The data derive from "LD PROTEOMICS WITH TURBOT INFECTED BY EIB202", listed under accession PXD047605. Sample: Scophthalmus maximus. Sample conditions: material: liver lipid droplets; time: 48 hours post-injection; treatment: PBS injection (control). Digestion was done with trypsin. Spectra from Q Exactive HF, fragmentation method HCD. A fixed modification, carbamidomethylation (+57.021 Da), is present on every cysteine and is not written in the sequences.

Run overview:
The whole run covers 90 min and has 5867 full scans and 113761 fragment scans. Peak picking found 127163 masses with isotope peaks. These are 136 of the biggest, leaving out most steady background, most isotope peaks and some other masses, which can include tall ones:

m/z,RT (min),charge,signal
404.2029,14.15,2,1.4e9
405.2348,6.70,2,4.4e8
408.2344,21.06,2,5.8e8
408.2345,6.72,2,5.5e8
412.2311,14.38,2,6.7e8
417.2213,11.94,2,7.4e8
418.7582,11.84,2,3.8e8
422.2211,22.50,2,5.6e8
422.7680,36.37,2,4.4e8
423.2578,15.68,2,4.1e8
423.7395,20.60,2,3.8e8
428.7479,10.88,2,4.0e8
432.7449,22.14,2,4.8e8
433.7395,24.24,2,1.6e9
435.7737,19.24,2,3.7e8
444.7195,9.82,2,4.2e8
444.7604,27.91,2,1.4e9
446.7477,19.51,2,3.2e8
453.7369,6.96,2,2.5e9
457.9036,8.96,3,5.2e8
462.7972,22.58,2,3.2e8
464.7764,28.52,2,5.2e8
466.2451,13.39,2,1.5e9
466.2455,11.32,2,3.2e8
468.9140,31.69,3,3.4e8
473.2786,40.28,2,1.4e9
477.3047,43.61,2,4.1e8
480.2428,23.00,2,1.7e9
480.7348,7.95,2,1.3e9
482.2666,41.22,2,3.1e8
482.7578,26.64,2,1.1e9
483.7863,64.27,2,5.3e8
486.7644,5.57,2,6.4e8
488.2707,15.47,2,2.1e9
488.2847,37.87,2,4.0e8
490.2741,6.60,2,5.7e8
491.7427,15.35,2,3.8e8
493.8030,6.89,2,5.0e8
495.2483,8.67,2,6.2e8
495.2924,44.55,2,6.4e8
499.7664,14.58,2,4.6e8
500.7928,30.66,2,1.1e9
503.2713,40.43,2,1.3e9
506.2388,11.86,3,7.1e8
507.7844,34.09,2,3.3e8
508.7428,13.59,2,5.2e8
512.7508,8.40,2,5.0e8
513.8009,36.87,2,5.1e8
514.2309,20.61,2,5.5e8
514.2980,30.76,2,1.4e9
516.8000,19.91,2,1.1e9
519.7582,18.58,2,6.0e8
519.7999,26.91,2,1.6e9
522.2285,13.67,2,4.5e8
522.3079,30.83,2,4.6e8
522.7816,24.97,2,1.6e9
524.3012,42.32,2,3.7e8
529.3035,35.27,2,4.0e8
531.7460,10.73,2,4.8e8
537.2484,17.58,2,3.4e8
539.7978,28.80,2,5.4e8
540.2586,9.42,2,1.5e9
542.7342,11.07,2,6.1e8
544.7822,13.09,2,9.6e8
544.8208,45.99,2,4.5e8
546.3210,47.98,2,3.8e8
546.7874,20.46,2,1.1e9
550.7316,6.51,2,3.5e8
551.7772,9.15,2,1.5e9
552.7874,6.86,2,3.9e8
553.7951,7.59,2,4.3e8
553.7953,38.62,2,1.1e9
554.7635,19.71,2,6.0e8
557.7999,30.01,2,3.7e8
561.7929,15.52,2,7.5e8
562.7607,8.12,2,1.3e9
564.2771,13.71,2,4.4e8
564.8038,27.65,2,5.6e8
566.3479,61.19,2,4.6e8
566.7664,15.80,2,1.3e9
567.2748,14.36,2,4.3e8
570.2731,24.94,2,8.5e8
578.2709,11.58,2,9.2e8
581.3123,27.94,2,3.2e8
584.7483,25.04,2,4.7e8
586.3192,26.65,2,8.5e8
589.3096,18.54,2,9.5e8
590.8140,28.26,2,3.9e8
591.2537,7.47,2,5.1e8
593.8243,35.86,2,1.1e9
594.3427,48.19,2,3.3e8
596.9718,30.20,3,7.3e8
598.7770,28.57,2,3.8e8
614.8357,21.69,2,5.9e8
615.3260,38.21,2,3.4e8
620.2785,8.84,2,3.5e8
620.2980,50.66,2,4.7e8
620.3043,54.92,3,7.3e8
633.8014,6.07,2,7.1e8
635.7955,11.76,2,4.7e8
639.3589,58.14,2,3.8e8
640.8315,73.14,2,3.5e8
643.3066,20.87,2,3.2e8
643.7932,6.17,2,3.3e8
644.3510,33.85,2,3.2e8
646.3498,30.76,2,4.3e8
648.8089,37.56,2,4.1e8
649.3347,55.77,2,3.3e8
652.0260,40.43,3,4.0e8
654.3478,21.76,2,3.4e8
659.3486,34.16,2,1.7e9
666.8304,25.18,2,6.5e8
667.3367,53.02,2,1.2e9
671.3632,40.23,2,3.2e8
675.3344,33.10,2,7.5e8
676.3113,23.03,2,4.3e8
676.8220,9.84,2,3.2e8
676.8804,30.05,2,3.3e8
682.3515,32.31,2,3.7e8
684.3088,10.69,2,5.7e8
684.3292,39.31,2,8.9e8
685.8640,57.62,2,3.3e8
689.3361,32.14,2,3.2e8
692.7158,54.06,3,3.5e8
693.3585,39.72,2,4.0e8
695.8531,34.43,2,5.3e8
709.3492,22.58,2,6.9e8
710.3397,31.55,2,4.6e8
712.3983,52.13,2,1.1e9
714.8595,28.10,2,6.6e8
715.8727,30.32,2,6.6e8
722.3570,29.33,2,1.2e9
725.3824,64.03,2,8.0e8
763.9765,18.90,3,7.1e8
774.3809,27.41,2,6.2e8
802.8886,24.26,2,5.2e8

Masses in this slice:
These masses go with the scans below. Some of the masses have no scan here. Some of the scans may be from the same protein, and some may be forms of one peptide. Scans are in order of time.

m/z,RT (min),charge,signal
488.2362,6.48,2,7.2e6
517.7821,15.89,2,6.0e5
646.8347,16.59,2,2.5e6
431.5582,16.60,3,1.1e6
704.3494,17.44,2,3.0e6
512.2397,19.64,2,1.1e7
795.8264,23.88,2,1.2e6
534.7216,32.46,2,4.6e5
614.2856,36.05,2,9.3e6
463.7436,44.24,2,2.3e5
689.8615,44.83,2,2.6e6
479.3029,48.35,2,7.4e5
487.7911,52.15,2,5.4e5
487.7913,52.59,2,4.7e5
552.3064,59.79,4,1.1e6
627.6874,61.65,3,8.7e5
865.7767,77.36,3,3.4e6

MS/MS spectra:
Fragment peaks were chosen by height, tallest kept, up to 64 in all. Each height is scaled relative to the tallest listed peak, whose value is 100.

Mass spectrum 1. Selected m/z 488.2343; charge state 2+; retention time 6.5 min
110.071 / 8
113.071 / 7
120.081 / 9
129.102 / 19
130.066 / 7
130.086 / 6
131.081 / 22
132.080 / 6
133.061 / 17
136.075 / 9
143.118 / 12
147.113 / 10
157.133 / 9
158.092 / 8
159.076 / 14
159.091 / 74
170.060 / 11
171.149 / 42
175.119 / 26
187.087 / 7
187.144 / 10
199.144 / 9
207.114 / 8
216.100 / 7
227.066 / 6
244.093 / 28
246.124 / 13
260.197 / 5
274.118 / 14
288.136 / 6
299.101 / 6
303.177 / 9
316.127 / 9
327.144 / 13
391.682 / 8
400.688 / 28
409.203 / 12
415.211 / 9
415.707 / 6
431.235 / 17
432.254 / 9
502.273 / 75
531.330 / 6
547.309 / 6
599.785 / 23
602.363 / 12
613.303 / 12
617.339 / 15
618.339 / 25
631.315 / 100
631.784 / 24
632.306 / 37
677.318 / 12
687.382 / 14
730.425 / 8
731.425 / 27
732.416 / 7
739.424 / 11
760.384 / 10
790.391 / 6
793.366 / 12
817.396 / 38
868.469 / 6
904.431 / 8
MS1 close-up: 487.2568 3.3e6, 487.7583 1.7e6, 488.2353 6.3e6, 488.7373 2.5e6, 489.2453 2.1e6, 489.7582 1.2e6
Candidates: {"ASWEAQQR": "firm, 99%"}
Peak annotations:
m/z 175.119: y1
m/z 303.177: y2
m/z 431.235: y3
m/z 502.273: y4
m/z 631.315: y5
m/z 817.396: y6
m/z 409.203: y6^2
m/z 904.431: y7
m/z 159.076: b2
m/z 158.092: y1-NH3
m/z 613.303: y5-H2O
m/z 400.688: y6-NH3^2
m/z 327.144: b3-H2O
m/z 131.081: a2
m/z 246.124: internal-SW-CO
m/z 274.118: internal-SW
m/z 288.136: internal-WE-CO
m/z 316.127: internal-WE
m/z 159.091: imm W

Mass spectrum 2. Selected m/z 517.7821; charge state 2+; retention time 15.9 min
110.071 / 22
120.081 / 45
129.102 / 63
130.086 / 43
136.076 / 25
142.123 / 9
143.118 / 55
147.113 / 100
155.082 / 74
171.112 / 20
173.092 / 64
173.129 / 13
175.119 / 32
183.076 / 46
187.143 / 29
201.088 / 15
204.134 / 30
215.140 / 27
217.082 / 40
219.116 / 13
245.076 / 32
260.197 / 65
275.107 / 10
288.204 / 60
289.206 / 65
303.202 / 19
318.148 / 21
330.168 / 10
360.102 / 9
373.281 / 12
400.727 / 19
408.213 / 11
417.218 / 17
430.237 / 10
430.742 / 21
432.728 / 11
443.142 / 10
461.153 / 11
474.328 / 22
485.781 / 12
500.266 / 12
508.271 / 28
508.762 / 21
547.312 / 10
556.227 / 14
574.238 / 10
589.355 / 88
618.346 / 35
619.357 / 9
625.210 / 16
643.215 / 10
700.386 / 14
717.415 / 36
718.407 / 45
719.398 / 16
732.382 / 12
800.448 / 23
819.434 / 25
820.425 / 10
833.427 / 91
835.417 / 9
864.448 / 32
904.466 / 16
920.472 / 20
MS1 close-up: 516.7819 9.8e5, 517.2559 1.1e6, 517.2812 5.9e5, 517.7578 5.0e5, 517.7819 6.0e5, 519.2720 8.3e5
Candidates: {"AVM[Oxidation]VAAESLK": "firm, 99%"}
Peak annotations:
m/z 147.113: y1
m/z 260.197: y2
m/z 547.312: y5
m/z 618.346: y6
m/z 717.415: y7
m/z 864.448: y8
m/z 432.728: y8^2
m/z 171.112: b2
m/z 318.148: b3
m/z 417.218: b4
m/z 129.102: y1-H2O
m/z 130.086: y1-NH3
m/z 700.386: y7-NH3
m/z 800.448: y8-CH4SO
m/z 400.727: y8-CH4SO^2
m/z 143.118: a2
m/z 485.781: parent-CH4SO^2
m/z 330.168: internal-ESL

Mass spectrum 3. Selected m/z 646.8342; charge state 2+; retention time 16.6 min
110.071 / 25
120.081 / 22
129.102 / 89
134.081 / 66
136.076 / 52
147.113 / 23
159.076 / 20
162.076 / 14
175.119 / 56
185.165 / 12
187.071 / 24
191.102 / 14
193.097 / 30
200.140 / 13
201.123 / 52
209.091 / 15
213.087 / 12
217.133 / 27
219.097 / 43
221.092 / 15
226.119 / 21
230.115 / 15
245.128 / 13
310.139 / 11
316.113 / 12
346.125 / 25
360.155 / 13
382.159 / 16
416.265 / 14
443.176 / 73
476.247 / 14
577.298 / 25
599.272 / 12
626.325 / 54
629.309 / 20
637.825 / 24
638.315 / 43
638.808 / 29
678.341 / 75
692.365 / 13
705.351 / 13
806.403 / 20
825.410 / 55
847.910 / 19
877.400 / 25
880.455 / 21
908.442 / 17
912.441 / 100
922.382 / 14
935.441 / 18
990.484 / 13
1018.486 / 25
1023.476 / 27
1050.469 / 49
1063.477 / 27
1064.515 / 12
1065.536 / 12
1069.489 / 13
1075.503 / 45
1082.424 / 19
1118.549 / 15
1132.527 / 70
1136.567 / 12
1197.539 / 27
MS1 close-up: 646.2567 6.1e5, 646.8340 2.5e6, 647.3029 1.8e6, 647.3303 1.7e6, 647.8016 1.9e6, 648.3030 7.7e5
Candidates: {"LRDSEFELQR": "good, 90%"}
Peak annotations:
m/z 175.119: y1
m/z 416.265: y3
m/z 692.365: y5
m/z 908.442: y7
m/z 1023.476: y8
m/z 877.400: b7
m/z 990.484: b8
m/z 1118.549: b9
m/z 637.825: parent-H2O^2
m/z 638.315: parent-NH3^2
m/z 120.081: imm F

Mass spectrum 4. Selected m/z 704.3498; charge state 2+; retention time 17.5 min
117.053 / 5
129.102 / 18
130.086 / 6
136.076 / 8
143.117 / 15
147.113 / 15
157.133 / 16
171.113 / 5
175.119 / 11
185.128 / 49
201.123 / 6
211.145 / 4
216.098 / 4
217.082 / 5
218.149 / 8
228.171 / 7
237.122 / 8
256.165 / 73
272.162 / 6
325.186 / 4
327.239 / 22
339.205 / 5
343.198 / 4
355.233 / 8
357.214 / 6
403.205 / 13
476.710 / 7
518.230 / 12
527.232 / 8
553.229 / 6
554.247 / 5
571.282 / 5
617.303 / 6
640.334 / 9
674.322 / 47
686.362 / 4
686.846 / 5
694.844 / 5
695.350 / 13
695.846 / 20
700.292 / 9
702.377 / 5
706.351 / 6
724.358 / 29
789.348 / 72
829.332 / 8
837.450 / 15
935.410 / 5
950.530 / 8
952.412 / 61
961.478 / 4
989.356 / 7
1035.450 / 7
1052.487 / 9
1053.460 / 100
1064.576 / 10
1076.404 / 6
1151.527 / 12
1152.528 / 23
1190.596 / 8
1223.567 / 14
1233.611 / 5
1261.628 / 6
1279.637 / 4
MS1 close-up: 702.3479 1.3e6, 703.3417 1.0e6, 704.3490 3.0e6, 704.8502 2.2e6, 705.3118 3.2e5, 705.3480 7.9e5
Candidates: {"LAAVTYN[Deamidated]GVDNNR": "firm, 99%"}
Peak annotations:
m/z 175.119: y1
m/z 403.205: y3
m/z 518.230: y4
m/z 617.303: y5
m/z 674.322: y6
m/z 789.348: y7
m/z 952.412: y8
m/z 476.710: y8^2
m/z 1053.460: y9
m/z 527.232: y9^2
m/z 1152.528: y10
m/z 1223.567: y11
m/z 185.128: b2
m/z 256.165: b3
m/z 355.233: b4
m/z 1035.450: y9-H2O
m/z 157.133: a2
m/z 228.171: a3
m/z 327.239: a4
m/z 143.117: internal-AV-CO
m/z 171.113: internal-AV
m/z 201.123: internal-VT
m/z 272.162: internal-AVT
m/z 343.198: internal-AAVT
m/z 136.076: imm Y

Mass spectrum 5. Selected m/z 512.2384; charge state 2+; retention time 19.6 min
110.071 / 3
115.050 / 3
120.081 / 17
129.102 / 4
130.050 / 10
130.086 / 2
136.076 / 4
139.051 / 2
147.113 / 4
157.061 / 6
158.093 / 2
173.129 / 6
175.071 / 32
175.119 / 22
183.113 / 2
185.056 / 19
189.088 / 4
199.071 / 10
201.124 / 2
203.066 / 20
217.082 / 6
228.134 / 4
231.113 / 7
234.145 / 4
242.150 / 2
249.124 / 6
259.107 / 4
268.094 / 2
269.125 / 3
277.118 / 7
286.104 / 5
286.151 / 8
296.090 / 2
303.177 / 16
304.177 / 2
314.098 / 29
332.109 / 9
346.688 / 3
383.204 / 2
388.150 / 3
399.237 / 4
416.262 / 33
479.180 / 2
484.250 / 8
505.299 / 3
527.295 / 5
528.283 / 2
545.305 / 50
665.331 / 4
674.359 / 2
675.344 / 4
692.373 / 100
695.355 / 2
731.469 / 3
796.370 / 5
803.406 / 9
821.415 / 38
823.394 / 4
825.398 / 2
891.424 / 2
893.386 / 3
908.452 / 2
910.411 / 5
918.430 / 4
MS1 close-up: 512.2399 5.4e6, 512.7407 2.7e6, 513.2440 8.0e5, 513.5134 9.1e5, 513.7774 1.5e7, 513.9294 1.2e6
Compared with scan 3, the neutral mass is about 269.19 Da lighter. Shared peaks include scan 3's y1, y3, y5 and y7.
Candidates: {"DSEFELQR": "firm, 99%"}
Peak annotations:
m/z 175.119: y1
m/z 303.177: y2
m/z 416.262: y3
m/z 545.305: y4
m/z 692.373: y5
m/z 346.688: y5^2
m/z 821.415: y6
m/z 908.452: y7
m/z 203.066: b2
m/z 332.109: b3
m/z 479.180: b4
m/z 158.093: y1-NH3
m/z 286.151: y2-NH3
m/z 399.237: y3-NH3
m/z 527.295: y4-H2O
m/z 528.283: y4-NH3
m/z 674.359: y5-H2O
m/z 675.344: y5-NH3
m/z 803.406: y6-H2O
m/z 891.424: y7-NH3
m/z 185.056: b2-H2O
m/z 314.098: b3-H2O
m/z 175.071: a2
m/z 189.088: internal-SE-CO
m/z 199.071: internal-SE-H2O
m/z 217.082: internal-SE
m/z 242.150: internal-LQ
m/z 249.124: internal-EF-CO
m/z 259.107: internal-EF-H2O
m/z 277.118: internal-EF
m/z 120.081: imm F
Probable second peptide in the scan: INMCGLTSK, 2+, precursor 512.25. Ions: y1 147.113, b2 228.134, y2 234.145, y5 505.299, y6 665.331, y7 796.370, y8 910.411

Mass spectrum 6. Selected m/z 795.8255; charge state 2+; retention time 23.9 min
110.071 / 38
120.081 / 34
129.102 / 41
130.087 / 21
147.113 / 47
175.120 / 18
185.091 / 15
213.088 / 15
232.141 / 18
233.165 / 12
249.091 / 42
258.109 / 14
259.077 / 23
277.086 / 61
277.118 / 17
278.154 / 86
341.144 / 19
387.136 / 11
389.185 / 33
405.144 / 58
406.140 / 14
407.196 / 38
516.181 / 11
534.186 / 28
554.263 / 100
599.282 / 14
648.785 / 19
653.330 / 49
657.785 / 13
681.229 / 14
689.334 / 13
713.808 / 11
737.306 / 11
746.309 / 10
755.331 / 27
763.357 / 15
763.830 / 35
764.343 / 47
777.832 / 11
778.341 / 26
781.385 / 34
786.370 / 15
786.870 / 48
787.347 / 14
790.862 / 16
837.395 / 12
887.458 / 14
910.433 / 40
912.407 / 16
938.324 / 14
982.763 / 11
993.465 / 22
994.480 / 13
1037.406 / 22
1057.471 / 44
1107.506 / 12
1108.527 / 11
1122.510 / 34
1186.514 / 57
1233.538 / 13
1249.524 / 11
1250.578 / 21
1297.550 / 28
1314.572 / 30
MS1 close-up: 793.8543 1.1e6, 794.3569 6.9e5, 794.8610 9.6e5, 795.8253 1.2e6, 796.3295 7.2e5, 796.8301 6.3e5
Candidates: {"M[Oxidation]EQEM[Oxidation]EQVFEMK": "firm, 99%"}
Peak annotations:
m/z 147.113: y1
m/z 278.154: y2
m/z 407.196: y3
m/z 554.263: y4
m/z 653.330: y5
m/z 781.385: y6
m/z 910.433: y7
m/z 1057.471: y8
m/z 1186.514: y9
m/z 1314.572: y10
m/z 657.785: y10^2
m/z 277.086: b2
m/z 405.144: b3
m/z 534.186: b4
m/z 681.229: b5
m/z 938.324: b7
m/z 129.102: y1-H2O
m/z 130.087: y1-NH3
m/z 389.185: y3-H2O
m/z 1122.510: y9-CH4SO
m/z 1250.578: y10-CH4SO
m/z 1297.550: y10-NH3
m/z 648.785: y10-H2O^2
m/z 213.088: b2-CH4SO
m/z 259.077: b2-H2O
m/z 341.144: b3-CH4SO
m/z 387.136: b3-H2O
m/z 516.181: b4-H2O
m/z 249.091: a2
m/z 763.830: parent-CH4SO^2
m/z 258.109: internal-EQ
m/z 277.118: internal-FE
m/z 120.081: imm F

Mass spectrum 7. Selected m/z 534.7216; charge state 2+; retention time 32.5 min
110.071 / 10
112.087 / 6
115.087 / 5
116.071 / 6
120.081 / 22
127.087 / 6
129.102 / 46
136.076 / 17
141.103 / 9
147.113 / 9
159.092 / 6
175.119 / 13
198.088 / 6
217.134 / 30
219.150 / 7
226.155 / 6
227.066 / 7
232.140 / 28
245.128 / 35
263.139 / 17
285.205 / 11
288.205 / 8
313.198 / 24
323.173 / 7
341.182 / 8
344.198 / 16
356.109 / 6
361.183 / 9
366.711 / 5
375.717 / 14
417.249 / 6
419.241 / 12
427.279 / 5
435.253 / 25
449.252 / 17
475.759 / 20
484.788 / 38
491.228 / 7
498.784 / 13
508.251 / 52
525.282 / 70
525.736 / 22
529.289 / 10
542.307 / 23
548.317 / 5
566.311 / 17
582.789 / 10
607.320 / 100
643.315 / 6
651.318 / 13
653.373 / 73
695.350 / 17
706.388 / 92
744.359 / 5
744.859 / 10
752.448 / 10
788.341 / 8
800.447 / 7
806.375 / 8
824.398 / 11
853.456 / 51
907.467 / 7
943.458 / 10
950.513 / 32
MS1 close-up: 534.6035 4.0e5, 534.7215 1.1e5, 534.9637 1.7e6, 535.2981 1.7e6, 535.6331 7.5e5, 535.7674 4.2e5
Candidates: {"M[Oxidation]DYSFFDK": "tentative, 45%"}
Peak annotations:
m/z 147.113: y1
m/z 643.315: y5
m/z 806.375: y6
m/z 129.102: y1-H2O
m/z 120.081: imm F
m/z 136.076: imm Y

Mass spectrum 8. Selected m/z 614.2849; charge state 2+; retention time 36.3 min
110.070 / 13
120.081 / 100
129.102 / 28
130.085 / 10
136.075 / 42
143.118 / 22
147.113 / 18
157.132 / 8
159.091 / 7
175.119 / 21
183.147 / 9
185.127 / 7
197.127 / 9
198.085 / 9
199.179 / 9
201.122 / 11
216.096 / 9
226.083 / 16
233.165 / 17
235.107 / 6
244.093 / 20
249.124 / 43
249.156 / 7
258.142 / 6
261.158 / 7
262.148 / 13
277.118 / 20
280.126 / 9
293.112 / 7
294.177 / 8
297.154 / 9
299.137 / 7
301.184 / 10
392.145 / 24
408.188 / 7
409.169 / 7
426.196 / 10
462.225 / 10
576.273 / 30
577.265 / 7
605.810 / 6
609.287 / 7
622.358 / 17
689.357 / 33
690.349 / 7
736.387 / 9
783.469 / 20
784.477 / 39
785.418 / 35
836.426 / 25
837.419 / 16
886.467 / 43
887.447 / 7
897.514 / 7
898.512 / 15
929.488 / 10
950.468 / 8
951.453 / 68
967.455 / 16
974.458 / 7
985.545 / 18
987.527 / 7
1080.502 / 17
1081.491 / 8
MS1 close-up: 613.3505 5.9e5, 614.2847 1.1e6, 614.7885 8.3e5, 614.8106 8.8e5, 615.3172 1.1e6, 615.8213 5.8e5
Candidates: {"FEDFLNAESR": "firm, 99%"}
Peak annotations:
m/z 175.119: y1
m/z 262.148: y2
m/z 462.225: y4
m/z 576.273: y5
m/z 689.357: y6
m/z 836.426: y7
m/z 951.453: y8
m/z 1080.502: y9
m/z 277.118: b2
m/z 392.145: b3
m/z 280.126: y5-NH3^2
m/z 249.124: a2
m/z 120.081: imm F

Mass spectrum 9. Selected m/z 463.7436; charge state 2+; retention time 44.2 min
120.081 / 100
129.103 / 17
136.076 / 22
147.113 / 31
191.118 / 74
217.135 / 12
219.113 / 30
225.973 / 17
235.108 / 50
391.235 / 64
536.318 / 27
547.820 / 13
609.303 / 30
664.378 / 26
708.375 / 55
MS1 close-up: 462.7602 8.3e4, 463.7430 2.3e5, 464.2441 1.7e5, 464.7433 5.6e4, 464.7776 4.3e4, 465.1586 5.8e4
Candidates: {"AFVSMPFK": "good, 85%"}
Peak annotations:
m/z 147.113: y1
m/z 391.235: y3
m/z 609.303: y5
m/z 708.375: y6
m/z 219.113: b2
m/z 129.103: y1-H2O
m/z 191.118: a2
m/z 120.081: imm F

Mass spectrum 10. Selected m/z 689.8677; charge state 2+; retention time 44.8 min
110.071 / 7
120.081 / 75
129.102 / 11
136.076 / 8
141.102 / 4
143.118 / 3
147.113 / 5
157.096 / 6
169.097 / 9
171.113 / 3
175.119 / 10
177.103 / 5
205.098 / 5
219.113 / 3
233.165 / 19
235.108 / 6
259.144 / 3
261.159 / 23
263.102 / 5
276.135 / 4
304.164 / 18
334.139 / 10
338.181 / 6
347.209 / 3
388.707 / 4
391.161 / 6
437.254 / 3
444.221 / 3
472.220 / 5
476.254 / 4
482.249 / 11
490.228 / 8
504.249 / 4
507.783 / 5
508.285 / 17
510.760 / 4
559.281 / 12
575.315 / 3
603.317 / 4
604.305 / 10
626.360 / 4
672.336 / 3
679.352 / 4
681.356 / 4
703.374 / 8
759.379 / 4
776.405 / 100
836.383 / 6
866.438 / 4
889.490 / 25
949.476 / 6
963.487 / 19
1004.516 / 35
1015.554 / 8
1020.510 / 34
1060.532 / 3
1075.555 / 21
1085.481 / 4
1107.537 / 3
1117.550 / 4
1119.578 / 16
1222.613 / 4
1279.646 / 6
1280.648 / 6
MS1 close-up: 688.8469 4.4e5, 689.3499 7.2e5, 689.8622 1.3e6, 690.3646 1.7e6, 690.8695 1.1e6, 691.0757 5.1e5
Candidates: {"VGFADLPNQVYR": "good, 90%"}
Peak annotations:
m/z 175.119: y1
m/z 338.181: y2
m/z 437.254: y3
m/z 679.352: y5
m/z 776.405: y6
m/z 388.707: y6^2
m/z 889.490: y7
m/z 1004.516: y8
m/z 1075.555: y9
m/z 1222.613: y10
m/z 1279.646: y11
m/z 157.096: b2
m/z 304.164: b3
m/z 490.228: b5
m/z 603.317: b6
m/z 759.379: y6-NH3
m/z 472.220: b5-H2O
m/z 129.102: a2
m/z 575.315: a6
m/z 681.356: parent-NH3^2
m/z 177.103: internal-GF-CO
m/z 205.098: internal-GF
m/z 219.113: internal-FA
m/z 276.135: internal-GFA
m/z 334.139: internal-FAD
m/z 391.161: internal-GFAD
m/z 120.081: imm F
m/z 136.076: imm Y
m/z 1280.648: y11 isotope

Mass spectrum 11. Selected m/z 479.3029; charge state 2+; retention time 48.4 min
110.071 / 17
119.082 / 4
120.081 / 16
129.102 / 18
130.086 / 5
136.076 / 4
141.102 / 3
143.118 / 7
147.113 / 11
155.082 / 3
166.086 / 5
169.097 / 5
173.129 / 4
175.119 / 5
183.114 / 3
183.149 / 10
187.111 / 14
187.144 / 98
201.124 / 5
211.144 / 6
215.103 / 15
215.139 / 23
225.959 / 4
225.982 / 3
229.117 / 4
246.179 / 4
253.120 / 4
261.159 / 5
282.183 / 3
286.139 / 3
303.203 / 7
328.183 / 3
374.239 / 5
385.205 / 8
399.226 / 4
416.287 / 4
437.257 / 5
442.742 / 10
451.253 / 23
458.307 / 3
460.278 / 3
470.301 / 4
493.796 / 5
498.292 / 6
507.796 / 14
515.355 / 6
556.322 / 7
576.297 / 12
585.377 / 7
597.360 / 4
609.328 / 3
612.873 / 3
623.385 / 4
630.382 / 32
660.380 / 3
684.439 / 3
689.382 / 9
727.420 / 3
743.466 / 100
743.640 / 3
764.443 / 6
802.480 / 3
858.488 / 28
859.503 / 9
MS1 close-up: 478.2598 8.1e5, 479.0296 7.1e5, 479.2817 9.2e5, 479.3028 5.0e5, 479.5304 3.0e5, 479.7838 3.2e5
Candidates: {"TILGLDVVK": "fair, 70%"}
Peak annotations:
m/z 147.113: y1
m/z 246.179: y2
m/z 460.278: y4
m/z 630.382: y6
m/z 743.466: y7
m/z 215.139: b2
m/z 129.102: y1-H2O
m/z 130.086: y1-NH3
m/z 187.144: a2
m/z 470.301: parent-H2O^2
m/z 201.124: internal-LD-CO
m/z 229.117: internal-LD
m/z 286.139: internal-GLD
m/z 385.205: internal-GLDV
m/z 399.226: internal-LGLD
Probable second peptide in the scan: VDLDVLGVK, 2+, precursor 479.28. Ions: b2 215.103, y3 303.203, y4 416.287, y5 515.355, y8 858.488

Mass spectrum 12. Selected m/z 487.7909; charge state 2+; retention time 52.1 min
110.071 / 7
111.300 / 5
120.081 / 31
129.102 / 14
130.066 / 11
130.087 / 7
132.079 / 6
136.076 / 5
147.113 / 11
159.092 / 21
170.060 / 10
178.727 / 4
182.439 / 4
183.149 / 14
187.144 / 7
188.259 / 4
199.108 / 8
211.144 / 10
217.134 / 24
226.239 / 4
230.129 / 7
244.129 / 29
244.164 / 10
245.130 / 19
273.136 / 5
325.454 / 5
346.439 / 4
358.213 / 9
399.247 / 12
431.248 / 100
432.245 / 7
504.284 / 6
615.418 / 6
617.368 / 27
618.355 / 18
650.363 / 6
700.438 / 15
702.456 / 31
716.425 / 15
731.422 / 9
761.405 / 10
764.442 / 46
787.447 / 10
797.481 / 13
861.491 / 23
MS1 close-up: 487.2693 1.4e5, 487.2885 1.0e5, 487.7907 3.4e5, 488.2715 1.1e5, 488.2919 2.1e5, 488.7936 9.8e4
Candidates: {"IPFLLM[Oxidation]PK": "firm, 99%"}
Peak annotations:
m/z 147.113: y1
m/z 244.164: y2
m/z 504.284: y4
m/z 617.368: y5
m/z 764.442: y6
m/z 861.491: y7
m/z 431.248: y7^2
m/z 211.144: b2
m/z 358.213: b3
m/z 731.422: b6
m/z 129.102: y1-H2O
m/z 130.087: y1-NH3
m/z 244.129: y4-NH3^2
m/z 700.438: y6-CH4SO
m/z 399.247: y7-CH4SO^2
m/z 183.149: a2
m/z 217.134: internal-PF-CO
m/z 245.130: internal-PF
m/z 120.081: imm F

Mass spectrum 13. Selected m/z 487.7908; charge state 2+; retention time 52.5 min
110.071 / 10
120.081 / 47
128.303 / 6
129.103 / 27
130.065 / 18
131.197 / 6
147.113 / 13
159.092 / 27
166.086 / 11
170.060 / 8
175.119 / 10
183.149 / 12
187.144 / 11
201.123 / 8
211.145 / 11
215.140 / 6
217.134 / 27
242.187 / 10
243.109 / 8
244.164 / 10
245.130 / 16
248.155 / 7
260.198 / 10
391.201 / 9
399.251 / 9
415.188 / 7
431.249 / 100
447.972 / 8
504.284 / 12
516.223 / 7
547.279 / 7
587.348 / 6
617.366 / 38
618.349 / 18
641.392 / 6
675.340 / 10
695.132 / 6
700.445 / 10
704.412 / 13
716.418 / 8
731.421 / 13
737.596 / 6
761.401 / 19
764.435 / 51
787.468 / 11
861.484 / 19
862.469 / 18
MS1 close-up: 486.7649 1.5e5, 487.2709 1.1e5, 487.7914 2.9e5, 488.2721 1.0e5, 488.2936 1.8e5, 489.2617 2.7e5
The same precursor as scan 12 and at about the same time. Recurring here: scan 12's b6, y1, y2, y4, y5, y6, y7 and y7^2.
Candidates: {"IPFLLM[Oxidation]PK": "firm, 99%"}
Peak annotations:
m/z 147.113: y1
m/z 244.164: y2
m/z 391.201: y3
m/z 504.284: y4
m/z 617.366: y5
m/z 764.435: y6
m/z 861.484: y7
m/z 431.249: y7^2
m/z 211.145: b2
m/z 731.421: b6
m/z 129.103: y1-H2O
m/z 399.251: y7-CH4SO^2
m/z 183.149: a2
m/z 217.134: internal-PF-CO
m/z 245.130: internal-PF
m/z 120.081: imm F

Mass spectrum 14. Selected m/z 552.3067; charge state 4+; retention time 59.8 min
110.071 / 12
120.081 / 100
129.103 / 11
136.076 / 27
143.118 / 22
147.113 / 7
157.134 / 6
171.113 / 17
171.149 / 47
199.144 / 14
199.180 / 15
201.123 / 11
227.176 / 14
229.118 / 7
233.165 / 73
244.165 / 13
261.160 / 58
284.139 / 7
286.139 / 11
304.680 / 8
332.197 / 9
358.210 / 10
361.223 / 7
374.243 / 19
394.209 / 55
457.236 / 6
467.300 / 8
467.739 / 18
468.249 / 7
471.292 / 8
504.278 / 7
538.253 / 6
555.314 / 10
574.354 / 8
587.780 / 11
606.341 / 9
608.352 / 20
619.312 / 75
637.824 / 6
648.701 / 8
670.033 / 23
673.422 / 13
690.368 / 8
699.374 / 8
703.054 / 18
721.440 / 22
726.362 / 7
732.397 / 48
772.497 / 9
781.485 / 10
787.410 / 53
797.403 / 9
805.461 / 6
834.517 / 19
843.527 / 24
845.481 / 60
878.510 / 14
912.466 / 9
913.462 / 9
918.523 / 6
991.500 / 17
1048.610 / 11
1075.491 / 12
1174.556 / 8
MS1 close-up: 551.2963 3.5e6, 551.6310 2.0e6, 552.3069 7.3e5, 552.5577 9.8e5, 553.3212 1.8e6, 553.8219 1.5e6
Candidates: {"VVM[Oxidation]RPPLDAYDVLIHLNPK": "firm, 99%"}
Peak annotations:
m/z 147.113: y1
m/z 244.165: y2
m/z 358.210: y3
m/z 471.292: y4
m/z 608.352: y5
m/z 304.680: y5^2
m/z 721.440: y6
m/z 361.223: y6^2
m/z 834.517: y7
m/z 467.300: y8^2
m/z 1048.610: y9
m/z 606.341: y10^2
m/z 699.374: y12^2
m/z 504.278: y13^3
m/z 670.033: y17^3
m/z 703.054: y18^3
m/z 199.144: b2
m/z 129.103: y1-H2O
m/z 690.368: y12-H2O^2
m/z 171.149: a2
m/z 110.071: imm H
m/z 136.076: imm Y

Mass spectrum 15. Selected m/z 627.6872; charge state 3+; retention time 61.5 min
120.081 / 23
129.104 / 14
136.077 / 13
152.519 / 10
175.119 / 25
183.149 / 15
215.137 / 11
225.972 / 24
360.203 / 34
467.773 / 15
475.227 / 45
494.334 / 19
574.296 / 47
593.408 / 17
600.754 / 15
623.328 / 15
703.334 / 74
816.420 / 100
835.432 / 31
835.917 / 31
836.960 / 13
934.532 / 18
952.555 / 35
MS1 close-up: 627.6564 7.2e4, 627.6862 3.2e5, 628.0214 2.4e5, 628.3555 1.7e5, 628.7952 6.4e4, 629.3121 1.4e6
Candidates: {"LPLAVVGSNTIIEVN[Deamidated]GQR": "firm, 98%"}
Peak annotations:
m/z 175.119: y1
m/z 360.203: y3
m/z 475.227: y4
m/z 574.296: y5
m/z 703.334: y6
m/z 816.420: y7
m/z 494.334: b5
m/z 593.408: b6
m/z 952.555: b10
m/z 934.532: b10-H2O
m/z 183.149: a2
m/z 215.137: internal-TI

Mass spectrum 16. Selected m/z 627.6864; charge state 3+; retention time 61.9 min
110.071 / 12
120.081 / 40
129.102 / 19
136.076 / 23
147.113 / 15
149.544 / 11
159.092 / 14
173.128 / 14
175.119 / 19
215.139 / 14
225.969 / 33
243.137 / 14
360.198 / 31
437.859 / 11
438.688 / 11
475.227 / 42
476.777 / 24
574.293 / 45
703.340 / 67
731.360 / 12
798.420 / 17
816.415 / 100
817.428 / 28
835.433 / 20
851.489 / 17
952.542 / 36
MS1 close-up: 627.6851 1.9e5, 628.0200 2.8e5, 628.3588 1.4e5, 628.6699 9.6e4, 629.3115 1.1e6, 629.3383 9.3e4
The same precursor as scan 15 and at about the same time. Shared peaks include that scan's b10, y1, y3, y4, y5, y6 and y7.
Candidates: {"LPLAVVGSNTIIEVN[Deamidated]GQR": "good, 90%"}
Peak annotations:
m/z 175.119: y1
m/z 360.198: y3
m/z 475.227: y4
m/z 574.293: y5
m/z 703.340: y6
m/z 816.415: y7
m/z 851.489: b9
m/z 952.542: b10
m/z 798.420: y7-H2O
m/z 215.139: internal-TI

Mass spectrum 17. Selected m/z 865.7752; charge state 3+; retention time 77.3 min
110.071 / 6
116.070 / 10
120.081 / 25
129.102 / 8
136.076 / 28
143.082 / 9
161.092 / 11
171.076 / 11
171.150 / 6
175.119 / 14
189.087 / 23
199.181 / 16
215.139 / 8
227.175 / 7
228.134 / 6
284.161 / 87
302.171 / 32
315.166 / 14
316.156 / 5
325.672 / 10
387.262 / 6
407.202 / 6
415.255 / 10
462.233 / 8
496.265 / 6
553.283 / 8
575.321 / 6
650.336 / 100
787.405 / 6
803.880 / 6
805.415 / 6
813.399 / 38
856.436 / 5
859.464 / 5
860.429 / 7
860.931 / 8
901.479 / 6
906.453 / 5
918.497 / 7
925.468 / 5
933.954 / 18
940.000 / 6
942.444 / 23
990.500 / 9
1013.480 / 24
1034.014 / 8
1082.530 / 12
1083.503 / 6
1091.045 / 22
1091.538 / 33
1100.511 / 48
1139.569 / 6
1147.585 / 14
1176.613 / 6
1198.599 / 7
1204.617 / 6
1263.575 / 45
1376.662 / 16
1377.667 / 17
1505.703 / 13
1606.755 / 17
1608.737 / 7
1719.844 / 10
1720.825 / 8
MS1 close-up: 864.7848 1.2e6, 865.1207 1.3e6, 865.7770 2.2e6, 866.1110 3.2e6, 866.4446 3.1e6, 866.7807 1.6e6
Candidates: {"STLINSLFLTELYSAEYPGPSHR": "firm, 99%"}
Peak annotations:
m/z 175.119: y1
m/z 496.265: y4
m/z 553.283: y5
m/z 650.336: y6
m/z 325.672: y6^2
m/z 813.399: y7
m/z 407.202: y7^2
m/z 942.444: y8
m/z 1013.480: y9
m/z 1100.511: y10
m/z 1263.575: y11
m/z 1376.662: y12
m/z 1505.703: y13
m/z 1606.755: y14
m/z 803.880: y14^2
m/z 1719.844: y15
m/z 860.429: y15^2
m/z 933.954: y16^2
m/z 990.500: y17^2
m/z 1034.014: y18^2
m/z 1091.045: y19^2
m/z 1147.585: y20^2
m/z 189.087: b2
m/z 302.171: b3
m/z 415.255: b4
m/z 1082.530: y19-NH3^2
m/z 171.076: b2-H2O
m/z 284.161: b3-H2O
m/z 859.464: b8-NH3
m/z 161.092: a2
m/z 387.262: a4
m/z 199.181: internal-LI-CO
m/z 215.139: internal-TL
m/z 227.175: internal-LI
m/z 228.134: internal-IN
m/z 315.166: internal-INS
m/z 462.233: internal-NSLF
m/z 110.071: imm H
m/z 120.081: imm F
m/z 136.076: imm Y
m/z 860.931: y15^2 isotope
m/z 1091.538: y19^2 isotope
m/z 1377.667: y12 isotope

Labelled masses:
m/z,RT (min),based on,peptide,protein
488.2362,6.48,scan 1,ASWEAQQR,Septin-7 (A0A6A4S0C3)
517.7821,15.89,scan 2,AVM[Oxidation]VAAESLK,Nucleolar protein 6 (A0A2U9BSN0)
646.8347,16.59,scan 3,LRDSEFELQR,Septin-7 (A0A6A4S0C3)
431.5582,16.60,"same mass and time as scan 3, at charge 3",LRDSEFELQR,Septin-7 (A0A6A4S0C3)
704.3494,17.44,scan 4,LAAVTYN[Deamidated]GVDNNR,Septin-7 (A0A6A4S0C3)
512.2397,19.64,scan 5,DSEFELQR,Septin-7 (A0A6A4S0C3)
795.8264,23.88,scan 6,M[Oxidation]EQEM[Oxidation]EQVFEMK,Septin-7 (A0A6A4S0C3)
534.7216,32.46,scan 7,M[Oxidation]DYSFFDK (only a guess),"Nucleolar protein 6 (A0A2U9BSN0), if the peptide is right"
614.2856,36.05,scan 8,FEDFLNAESR,Septin-7 (A0A6A4S0C3)
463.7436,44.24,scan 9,AFVSMPFK,Nucleolar protein 6 (A0A2U9BSN0)
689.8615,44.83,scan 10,VGFADLPNQVYR,Septin-7 (A0A6A4S0C3)
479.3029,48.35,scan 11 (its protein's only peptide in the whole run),TILGLDVVK (uncertain),"hgsnat, if the peptide is right (rests on one peptide)"
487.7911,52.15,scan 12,IPFLLM[Oxidation]PK,Nucleolar protein 6 (A0A2U9BSN0)
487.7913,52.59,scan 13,IPFLLM[Oxidation]PK,Nucleolar protein 6 (A0A2U9BSN0)
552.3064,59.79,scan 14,VVM[Oxidation]RPPLDAYDVLIHLNPK,Nucleolar protein 6 (A0A2U9BSN0)
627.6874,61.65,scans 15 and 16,LPLAVVGSNTIIEVN[Deamidated]GQR,Septin-7 (A0A6A4S0C3)
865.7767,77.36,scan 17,STLINSLFLTELYSAEYPGPSHR,Septin-7 (A0A6A4S0C3)

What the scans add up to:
- Scans 1, 3, 4, 5, 6, 8, 10, 15, 16 and 17: 9 peptides of Septin-7 (F2P81_023443, A0A6A4S0C3). These scans cover residues 99-110, 132-154, 206-215, 312-329, 382-394, 421-432, 440-449 and 477-484 of its 506 residues.
- Scans 2, 9, 12, 13 and 14: 4 peptides of Nucleolar protein 6 (F2P81_013808, A0A2U9BSN0). These scans cover residues 132-139, 964-973, 990-1008 and 1083-1090 of its 1139 residues. Scan 7 may belong here too.